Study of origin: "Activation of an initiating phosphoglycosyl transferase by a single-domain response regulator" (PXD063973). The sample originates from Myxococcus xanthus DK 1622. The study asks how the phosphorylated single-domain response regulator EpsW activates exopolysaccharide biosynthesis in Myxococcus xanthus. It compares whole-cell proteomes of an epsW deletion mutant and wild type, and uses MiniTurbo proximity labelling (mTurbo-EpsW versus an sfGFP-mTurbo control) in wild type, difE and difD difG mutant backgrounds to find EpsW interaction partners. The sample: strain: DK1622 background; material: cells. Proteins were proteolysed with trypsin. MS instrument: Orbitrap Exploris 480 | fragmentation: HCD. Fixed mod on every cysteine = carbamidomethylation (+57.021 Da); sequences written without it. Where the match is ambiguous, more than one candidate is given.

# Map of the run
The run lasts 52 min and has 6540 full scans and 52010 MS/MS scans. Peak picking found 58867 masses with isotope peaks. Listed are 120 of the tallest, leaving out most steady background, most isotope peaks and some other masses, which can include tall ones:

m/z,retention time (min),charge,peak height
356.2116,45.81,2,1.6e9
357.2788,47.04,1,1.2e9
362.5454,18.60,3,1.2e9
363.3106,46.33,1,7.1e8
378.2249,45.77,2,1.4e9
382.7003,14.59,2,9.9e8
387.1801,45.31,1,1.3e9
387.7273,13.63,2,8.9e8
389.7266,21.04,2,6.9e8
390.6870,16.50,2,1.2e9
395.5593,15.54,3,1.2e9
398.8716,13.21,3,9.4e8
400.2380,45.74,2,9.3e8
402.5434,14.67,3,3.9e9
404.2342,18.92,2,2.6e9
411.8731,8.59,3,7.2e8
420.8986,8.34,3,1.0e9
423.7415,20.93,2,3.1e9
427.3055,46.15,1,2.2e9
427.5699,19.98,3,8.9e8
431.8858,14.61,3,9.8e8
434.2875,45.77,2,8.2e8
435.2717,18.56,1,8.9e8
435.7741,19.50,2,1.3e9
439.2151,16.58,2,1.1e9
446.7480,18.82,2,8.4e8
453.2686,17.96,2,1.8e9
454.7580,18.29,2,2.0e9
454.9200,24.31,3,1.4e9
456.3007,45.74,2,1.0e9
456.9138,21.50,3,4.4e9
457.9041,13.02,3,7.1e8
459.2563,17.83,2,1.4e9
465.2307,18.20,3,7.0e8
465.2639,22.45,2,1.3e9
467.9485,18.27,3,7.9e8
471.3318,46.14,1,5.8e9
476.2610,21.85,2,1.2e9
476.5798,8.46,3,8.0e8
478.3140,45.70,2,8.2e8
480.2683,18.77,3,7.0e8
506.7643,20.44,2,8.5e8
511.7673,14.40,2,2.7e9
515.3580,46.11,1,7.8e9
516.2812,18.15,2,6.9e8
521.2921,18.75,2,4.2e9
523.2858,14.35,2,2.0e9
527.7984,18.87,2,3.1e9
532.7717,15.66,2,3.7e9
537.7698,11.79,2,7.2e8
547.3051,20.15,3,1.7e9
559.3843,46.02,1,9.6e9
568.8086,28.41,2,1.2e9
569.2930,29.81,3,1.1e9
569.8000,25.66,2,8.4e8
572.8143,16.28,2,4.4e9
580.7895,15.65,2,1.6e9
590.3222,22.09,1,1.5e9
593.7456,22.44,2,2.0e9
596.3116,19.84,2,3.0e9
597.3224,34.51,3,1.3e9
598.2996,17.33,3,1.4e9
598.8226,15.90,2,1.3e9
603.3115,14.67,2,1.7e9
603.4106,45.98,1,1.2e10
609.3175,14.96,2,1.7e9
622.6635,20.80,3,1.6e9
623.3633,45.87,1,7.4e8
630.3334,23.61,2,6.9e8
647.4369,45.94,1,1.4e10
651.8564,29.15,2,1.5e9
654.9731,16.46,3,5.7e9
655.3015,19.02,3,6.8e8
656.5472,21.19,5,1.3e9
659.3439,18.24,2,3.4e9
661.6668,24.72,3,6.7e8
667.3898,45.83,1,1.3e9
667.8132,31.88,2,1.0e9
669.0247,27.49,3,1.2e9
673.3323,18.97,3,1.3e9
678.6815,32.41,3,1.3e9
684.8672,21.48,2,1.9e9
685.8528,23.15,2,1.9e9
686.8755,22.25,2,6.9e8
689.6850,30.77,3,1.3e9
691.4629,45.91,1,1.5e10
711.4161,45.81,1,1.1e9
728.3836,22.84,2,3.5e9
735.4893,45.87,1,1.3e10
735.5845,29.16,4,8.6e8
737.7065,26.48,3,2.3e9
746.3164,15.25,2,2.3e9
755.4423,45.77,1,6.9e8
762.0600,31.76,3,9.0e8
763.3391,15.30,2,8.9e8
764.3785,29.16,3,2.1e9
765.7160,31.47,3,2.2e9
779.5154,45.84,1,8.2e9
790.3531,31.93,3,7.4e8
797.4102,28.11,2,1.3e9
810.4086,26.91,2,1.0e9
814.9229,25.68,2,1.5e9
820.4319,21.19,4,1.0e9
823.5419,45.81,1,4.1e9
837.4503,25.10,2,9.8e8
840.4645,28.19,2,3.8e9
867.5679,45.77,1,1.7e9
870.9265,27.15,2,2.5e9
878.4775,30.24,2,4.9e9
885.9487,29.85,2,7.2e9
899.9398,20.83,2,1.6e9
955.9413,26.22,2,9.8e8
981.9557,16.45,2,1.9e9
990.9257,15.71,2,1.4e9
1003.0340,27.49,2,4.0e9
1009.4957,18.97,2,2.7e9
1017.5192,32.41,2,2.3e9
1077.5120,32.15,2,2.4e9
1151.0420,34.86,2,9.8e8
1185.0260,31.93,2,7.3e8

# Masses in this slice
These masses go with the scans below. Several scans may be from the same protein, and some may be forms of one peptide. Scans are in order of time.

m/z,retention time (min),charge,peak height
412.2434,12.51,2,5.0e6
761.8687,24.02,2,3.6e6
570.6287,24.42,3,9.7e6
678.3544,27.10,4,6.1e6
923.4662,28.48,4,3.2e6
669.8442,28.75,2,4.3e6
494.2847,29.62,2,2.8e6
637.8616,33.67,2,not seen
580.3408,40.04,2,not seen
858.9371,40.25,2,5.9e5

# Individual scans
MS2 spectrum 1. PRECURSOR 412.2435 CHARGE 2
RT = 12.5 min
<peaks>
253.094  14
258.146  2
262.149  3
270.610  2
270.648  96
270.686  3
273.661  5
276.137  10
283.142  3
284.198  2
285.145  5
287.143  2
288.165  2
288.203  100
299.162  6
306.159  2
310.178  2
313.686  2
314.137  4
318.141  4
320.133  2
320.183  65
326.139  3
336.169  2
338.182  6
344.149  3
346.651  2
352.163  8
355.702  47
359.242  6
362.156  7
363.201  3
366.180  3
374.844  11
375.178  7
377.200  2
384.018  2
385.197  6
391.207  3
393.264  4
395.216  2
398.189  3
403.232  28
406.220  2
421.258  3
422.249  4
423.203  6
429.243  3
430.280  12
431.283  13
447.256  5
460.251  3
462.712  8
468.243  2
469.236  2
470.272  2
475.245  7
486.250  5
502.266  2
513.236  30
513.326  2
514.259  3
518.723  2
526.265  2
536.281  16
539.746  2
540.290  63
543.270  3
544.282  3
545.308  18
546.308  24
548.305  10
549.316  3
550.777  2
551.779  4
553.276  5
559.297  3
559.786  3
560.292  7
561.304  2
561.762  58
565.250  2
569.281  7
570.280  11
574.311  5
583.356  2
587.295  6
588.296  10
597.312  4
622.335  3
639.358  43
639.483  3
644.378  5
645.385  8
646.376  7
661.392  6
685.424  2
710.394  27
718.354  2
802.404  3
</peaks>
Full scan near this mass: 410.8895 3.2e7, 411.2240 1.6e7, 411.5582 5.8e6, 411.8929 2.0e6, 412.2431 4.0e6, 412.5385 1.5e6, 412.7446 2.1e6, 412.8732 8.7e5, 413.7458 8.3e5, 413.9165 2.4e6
Putative peptide: LAVHDIR
Match probability: 70%
Alternatives: LAVHDLR (30%)
These differ only by I and L, which have the same mass.
Ion assignments for the first candidate: 253.094 = HD internal, 270.648 = y4++, 284.198 = b3, 288.203 = y2, 320.183 = y5++, 352.163 = VHD internal, 355.702 = y6++, 366.180 = HDI internal, 393.264 = a4, 403.232 = y3, 421.258 = b4, 536.281 = b5, 540.290 = y4, 622.335 = y5-NH3, 639.358 = y5, 710.394 = y6
Probable second peptide in the scan: HSHLVLTSAAAK/3 at m/z 412.24, with 362.156 = b3, 447.256 = y5, 475.245 = b4, 548.305 = y6, 574.311 = b5, 661.392 = y7

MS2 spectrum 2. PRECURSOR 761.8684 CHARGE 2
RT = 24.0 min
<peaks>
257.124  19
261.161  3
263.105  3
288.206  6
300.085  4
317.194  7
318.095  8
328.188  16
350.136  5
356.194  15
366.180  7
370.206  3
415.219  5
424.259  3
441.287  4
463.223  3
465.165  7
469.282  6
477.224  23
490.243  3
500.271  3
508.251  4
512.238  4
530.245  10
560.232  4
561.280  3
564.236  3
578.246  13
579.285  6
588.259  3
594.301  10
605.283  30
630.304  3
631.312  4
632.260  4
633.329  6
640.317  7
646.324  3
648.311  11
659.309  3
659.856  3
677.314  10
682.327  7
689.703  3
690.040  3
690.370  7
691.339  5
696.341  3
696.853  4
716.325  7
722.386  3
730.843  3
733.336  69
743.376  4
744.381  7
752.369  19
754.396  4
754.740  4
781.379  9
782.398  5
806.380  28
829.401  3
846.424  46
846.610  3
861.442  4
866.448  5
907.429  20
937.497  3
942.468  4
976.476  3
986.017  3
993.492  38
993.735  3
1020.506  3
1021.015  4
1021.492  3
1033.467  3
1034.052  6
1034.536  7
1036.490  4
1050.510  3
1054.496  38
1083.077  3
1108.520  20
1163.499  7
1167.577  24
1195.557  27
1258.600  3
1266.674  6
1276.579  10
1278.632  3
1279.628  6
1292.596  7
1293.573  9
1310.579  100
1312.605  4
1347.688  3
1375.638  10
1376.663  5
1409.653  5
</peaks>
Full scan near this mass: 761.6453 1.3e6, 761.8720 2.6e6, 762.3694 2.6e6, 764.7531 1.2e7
Putative peptide: LVDSDFLQQCAAR
Match probability: 99%
Ion assignments: 257.124 = QQ internal, 261.161 = FL internal, 263.105 = DF internal, 300.085 = DSD-H2O internal, 317.194 = y3, 318.095 = DSD internal, 328.188 = b3, 350.136 = SDF internal, 370.206 = LQQ internal, 415.219 = b4, 463.223 = SDFL internal, 465.165 = DSDF internal, 477.224 = y4, 512.238 = b5-H2O, 530.245 = b5, 588.259 = y5-NH3, 605.283 = y5, 659.309 = b6-H2O, 677.314 = b6, 733.336 = y6, 829.401 = y7-NH3, 846.424 = y7, 976.476 = y8-NH3, 993.492 = y8, 1108.520 = y9, 1195.557 = y10, 1310.579 = y11, 1409.653 = y12

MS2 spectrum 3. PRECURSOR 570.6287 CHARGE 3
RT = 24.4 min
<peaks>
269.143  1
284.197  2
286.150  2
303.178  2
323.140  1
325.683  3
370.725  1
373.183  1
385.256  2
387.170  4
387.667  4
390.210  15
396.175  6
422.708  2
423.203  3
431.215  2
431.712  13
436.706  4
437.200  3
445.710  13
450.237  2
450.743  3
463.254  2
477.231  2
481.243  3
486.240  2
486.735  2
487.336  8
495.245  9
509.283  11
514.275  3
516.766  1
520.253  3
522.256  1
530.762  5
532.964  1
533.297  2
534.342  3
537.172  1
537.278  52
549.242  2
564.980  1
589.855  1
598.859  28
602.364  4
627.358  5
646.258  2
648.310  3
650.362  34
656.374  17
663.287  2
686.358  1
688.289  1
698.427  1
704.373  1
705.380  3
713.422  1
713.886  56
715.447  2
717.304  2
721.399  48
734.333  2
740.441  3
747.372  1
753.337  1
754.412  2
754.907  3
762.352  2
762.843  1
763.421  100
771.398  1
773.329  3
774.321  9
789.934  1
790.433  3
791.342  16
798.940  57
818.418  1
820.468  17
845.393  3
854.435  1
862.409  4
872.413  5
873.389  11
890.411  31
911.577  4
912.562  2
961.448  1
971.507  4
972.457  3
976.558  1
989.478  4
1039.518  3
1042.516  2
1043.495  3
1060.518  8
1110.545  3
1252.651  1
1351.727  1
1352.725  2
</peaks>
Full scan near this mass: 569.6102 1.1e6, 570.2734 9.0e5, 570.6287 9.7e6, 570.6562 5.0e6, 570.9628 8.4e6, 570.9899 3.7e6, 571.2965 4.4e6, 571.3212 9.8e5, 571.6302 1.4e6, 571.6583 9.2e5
Putative peptide: QNPHGEAGVVAIFSQR
Match probability: 99%
Ion assignments: 269.143 = y4++, 284.197 = VAI internal, 286.150 = y2-NH3, 303.178 = y2, 325.683 = y5++, 373.183 = y3-NH3, 387.170 = b8-H2O++, 387.667 = b8-NH3++, 390.210 = y3, 396.175 = b8++, 436.706 = b9-H2O++, 437.200 = b9-NH3++, 445.710 = b9++, 486.240 = b10-H2O++, 486.735 = b10-NH3++, 495.245 = b10++, 520.253 = y4-NH3, 530.762 = b11++, 537.278 = y4, 549.242 = PHGEAG internal, 646.258 = b6-NH3, 650.362 = y5, 663.287 = b6, 704.373 = y6-NH3, 721.399 = y6, 773.329 = b8-H2O, 774.321 = b8-NH3, 791.342 = b8, 820.468 = y7, 873.389 = b9-NH3, 890.411 = b9, 972.457 = b10-NH3, 976.558 = y9, 989.478 = b10, 1042.516 = b11-H2O, 1043.495 = b11-NH3, 1060.518 = b11

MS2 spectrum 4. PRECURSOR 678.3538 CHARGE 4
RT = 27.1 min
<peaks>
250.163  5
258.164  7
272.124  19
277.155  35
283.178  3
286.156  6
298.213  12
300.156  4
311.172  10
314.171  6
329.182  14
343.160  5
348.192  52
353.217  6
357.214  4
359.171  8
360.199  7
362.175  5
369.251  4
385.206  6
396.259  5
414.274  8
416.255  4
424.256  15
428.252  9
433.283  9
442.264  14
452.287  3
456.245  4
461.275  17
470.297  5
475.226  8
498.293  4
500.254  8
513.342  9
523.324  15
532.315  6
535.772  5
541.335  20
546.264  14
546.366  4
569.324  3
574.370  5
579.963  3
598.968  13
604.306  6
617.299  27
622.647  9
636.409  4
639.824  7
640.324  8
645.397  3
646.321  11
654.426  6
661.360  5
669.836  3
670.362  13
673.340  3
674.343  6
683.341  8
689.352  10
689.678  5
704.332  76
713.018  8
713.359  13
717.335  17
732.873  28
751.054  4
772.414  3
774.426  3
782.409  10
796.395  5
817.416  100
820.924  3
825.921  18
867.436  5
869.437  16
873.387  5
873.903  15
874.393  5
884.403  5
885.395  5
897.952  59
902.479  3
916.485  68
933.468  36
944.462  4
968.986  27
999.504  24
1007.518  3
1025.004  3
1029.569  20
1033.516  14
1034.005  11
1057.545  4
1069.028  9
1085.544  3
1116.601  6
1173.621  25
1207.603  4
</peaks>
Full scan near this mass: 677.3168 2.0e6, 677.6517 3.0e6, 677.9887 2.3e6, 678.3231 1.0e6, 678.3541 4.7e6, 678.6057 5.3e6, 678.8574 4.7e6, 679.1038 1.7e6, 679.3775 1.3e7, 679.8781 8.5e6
Putative peptide: LYALLAEAAGSSVSVAHAPGKPGEQMR
Match probability: 99%
Ion assignments: 272.124 = AEA internal, 277.155 = b2, 283.178 = PGK internal, 298.213 = ALL internal, 314.171 = LAE internal, 343.160 = AEAA internal, 348.192 = b3, 357.214 = VSVA internal, 359.171 = y6++, 369.251 = ALLA internal, 385.206 = LAEA internal, 433.283 = a4, 461.275 = b4, 500.254 = y9++, 535.772 = y10++, 579.963 = y17+++, 598.968 = y18+++, 604.306 = y11++, 622.647 = y19+++, 639.824 = y12++, 640.324 = y12++ 13C, 645.397 = b6, 646.321 = y20+++, 689.352 = y13++, 713.018 = y22+++, 713.359 = y22+++ 13C, 717.335 = y6, 732.873 = y14++, 782.409 = y15++, 817.416 = y16-NH3++, 820.924 = b17++, 825.921 = y16++, 869.437 = y17++, 897.952 = y18++, 933.468 = y19++, 968.986 = y20++, 999.504 = y9, 1025.004 = y21-NH3++, 1033.516 = y21++, 1069.028 = y22++, 1207.603 = y11

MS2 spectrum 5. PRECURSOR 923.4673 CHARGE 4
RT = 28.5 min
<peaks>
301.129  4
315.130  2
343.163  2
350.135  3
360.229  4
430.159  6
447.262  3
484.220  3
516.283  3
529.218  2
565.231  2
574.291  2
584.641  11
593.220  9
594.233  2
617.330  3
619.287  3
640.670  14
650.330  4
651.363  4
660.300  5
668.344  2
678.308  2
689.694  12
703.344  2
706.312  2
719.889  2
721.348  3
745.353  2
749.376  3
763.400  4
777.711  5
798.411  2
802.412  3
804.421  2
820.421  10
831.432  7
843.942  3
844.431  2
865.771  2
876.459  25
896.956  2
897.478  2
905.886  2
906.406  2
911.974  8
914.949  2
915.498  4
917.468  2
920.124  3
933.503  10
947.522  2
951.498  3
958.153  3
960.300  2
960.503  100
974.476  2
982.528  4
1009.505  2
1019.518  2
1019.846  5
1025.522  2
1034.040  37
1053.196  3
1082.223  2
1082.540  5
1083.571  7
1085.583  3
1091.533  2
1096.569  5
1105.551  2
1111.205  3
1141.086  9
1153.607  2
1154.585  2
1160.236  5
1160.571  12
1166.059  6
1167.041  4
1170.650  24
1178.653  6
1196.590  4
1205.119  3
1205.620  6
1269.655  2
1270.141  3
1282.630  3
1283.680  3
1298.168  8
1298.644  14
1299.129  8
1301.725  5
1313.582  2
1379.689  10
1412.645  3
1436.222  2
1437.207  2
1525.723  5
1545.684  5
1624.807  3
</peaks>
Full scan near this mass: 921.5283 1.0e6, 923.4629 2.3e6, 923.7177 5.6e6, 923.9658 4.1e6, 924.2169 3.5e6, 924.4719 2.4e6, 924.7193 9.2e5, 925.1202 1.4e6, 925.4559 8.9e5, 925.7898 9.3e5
Putative peptide: VIFSSTGGAIYGEQDVFPAPESHPTRPISPYGVSK
Match probability: 99%
Ion assignments: 315.130 = GEQ internal, 343.163 = QDV internal, 350.135 = YGE internal, 360.229 = b3, 430.159 = GEQD internal, 447.262 = b4, 516.283 = b5-H2O, 584.641 = y16+++, 617.330 = b6-H2O, 619.287 = PAPESH internal, 640.670 = y18+++, 651.363 = y12++, 689.694 = y19+++, 719.889 = y13++, 749.376 = b8, 763.400 = y14++, 802.412 = b9-H2O, 820.421 = b9, 865.771 = y24+++, 876.459 = y16++, 911.974 = y17++, 915.498 = b10-H2O, 920.124 = y25+++, 933.503 = b10, 947.522 = y9, 951.498 = y18-H2O++, 960.503 = y18++, 1019.518 = y29+++, 1019.846 = y29+++ 13C, 1025.522 = y19-NH3++, 1034.040 = y19++, 1053.196 = y30+++, 1083.571 = y20++, 1096.569 = b11, 1111.205 = y32+++, 1141.086 = y21++, 1153.607 = b12, 1160.236 = y33+++, 1160.571 = y33+++ 13C, 1196.590 = y22-NH3++, 1205.119 = y22++, 1205.620 = y22++ 13C, 1269.655 = y23++, 1282.630 = b13, 1298.168 = y24++, 1301.725 = y12, 1379.689 = y25++, 1436.222 = y26++, 1525.723 = b15, 1624.807 = b16

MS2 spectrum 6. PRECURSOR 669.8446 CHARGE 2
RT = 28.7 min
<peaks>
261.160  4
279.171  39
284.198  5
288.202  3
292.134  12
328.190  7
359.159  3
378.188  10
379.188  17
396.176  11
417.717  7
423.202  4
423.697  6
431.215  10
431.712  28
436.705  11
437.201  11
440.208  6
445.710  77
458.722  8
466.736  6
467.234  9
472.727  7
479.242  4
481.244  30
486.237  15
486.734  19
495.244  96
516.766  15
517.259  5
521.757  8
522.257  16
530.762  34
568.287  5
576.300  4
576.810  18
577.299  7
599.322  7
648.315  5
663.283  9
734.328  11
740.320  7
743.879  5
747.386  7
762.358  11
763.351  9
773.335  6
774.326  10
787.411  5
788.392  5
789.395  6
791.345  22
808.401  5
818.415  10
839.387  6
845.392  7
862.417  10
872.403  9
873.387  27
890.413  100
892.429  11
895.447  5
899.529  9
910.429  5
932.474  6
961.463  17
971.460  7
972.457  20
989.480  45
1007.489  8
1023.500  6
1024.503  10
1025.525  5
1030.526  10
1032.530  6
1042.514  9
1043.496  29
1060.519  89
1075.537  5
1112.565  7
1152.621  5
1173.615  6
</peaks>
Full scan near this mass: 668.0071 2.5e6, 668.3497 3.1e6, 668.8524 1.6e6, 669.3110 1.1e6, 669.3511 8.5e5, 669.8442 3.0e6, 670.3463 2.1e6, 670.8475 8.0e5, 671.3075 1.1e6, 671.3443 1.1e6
Against scan 3, the neutral mass is about 371.19 Da lighter. The peaks in common include scan 3's b8, b8++, b9, b9++, b10, b10++, b11 and b11++. Shifted by that mass: that scan's y5 to 279.171 (y2 here).
Putative peptide: QNPHGEAGVVAIF
Match probability: 99%
Ion assignments: 261.160 = y2-H2O, 279.171 = y2, 284.198 = VAI internal, 396.176 = b8++, 436.705 = b9-H2O++, 437.201 = b9-NH3++, 445.710 = b9++, 486.237 = b10-H2O++, 486.734 = b10-NH3++, 495.244 = b10++, 521.757 = b11-H2O++, 530.762 = b11++, 663.283 = b6, 734.328 = b7, 763.351 = a8, 773.335 = b8-H2O, 791.345 = b8, 862.417 = a9, 872.403 = b9-H2O, 873.387 = b9-NH3, 890.413 = b9, 972.457 = b10-NH3, 989.480 = b10, 1032.530 = a11, 1042.514 = b11-H2O, 1043.496 = b11-NH3, 1060.519 = b11

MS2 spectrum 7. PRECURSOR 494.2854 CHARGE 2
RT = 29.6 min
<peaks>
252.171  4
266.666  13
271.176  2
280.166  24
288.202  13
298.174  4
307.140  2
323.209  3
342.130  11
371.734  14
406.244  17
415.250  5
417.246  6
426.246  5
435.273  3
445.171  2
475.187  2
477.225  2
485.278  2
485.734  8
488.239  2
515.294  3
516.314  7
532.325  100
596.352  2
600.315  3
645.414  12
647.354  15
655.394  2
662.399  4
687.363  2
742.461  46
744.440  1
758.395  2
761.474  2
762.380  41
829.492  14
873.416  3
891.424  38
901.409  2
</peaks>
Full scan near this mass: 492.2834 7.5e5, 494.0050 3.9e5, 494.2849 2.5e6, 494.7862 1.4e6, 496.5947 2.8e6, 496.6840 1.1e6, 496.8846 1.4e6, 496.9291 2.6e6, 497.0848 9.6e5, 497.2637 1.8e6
Putative peptide: ASSPLPFLR
Match probability: 99%
Ion assignments: 266.666 = y4++, 271.176 = y2-NH3, 280.166 = SPL-H2O internal, 288.202 = y2, 298.174 = SPL internal, 323.209 = y5++, 371.734 = y6++, 406.244 = y7-H2O++, 415.250 = y7++, 435.273 = y3, 485.278 = prec-H2O++, 515.294 = y4-NH3, 532.325 = y4, 645.414 = y5, 742.461 = y6, 829.492 = y7

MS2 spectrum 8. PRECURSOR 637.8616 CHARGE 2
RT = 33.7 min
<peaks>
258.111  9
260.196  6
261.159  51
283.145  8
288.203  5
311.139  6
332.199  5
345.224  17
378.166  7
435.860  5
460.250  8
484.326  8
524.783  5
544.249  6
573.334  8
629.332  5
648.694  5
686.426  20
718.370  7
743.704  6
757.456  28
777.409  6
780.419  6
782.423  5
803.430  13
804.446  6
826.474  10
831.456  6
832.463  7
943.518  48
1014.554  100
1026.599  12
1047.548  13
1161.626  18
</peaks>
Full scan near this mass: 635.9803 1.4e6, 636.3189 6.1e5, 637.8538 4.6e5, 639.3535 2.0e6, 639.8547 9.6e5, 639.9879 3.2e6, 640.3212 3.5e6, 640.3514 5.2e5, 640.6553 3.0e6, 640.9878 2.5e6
Putative peptide: IFAGEALLDIGR
Match probability: 99%
Ion assignments: 261.159 = b2, 332.199 = b3, 345.224 = y3, 460.250 = y4, 573.334 = y5, 757.456 = y7, 943.518 = y9, 1014.554 = y10, 1161.626 = y11

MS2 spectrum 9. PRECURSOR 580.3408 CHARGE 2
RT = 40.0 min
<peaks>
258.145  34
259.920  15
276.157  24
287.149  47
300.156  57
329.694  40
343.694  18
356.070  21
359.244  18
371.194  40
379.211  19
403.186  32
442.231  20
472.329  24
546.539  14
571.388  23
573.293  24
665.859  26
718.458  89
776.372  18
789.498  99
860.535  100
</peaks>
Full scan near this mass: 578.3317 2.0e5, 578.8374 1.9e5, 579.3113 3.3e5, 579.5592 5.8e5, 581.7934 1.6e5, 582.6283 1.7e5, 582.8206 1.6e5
Putative peptide: DALAAFVIALR
Match probability: 90%
Ion assignments: 300.156 = b3, 359.244 = y3, 371.194 = b4, 442.231 = b5, 472.329 = y4, 571.388 = y5, 718.458 = y6, 789.498 = y7, 860.535 = y8

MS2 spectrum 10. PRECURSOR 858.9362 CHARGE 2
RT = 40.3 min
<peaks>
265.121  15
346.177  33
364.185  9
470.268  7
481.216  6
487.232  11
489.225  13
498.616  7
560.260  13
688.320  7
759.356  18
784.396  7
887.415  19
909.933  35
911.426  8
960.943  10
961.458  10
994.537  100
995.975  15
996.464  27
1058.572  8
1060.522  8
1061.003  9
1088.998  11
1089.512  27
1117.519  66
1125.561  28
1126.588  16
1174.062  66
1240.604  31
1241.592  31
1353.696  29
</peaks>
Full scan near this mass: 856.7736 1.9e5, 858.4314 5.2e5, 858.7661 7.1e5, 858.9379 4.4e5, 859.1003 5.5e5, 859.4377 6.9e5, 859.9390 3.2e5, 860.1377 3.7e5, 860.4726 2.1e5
Putative peptide: YTVLDMPLYFGEIR
Match probability: 90%
Ion assignments: 265.121 = b2, 346.177 = b3-H2O, 364.185 = b3, 784.396 = y6, 994.537 = y8, 1125.561 = y9, 1240.604 = y10, 1353.696 = y11

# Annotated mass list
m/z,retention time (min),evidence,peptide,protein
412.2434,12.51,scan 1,LAVHDIR (I or L uncertain),galE
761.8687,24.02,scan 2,LVDSDFLQQCAAR,Glycerophosphoryl diester phosphodiesterase family protein (Q1D962)
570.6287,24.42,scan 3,QNPHGEAGVVAIFSQR,galE
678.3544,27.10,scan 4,LYALLAEAAGSSVSVAHAPGKPGEQMR,galE
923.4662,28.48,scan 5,VIFSSTGGAIYGEQDVFPAPESHPTRPISPYGVSK,galE
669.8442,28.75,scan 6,QNPHGEAGVVAIF,galE
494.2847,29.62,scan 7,ASSPLPFLR,Glycerophosphoryl diester phosphodiesterase family protein (Q1D962)
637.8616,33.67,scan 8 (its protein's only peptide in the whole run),IFAGEALLDIGR,Uncharacterized protein (Q1CXK5) (rests on one peptide)
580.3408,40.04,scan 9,DALAAFVIALR,Glycerophosphoryl diester phosphodiesterase family protein (Q1D962)
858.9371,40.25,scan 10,YTVLDMPLYFGEIR,Glycerophosphoryl diester phosphodiesterase family protein (Q1D962)

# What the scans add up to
- Scans 1, 3, 4, 5 and 6: 5 peptides of UDP-glucose 4-epimerase (galE, Q1D6M2). These scans cover residues 47-53, 111-145, 176-191 and 245-271 of its 314 residues.
- Scans 2, 7, 9 and 10: 4 peptides of Glycerophosphoryl diester phosphodiesterase family protein (MXAN_2592, Q1D962). These scans cover residues 2-10, 181-191 and 202-228 of its 273 residues.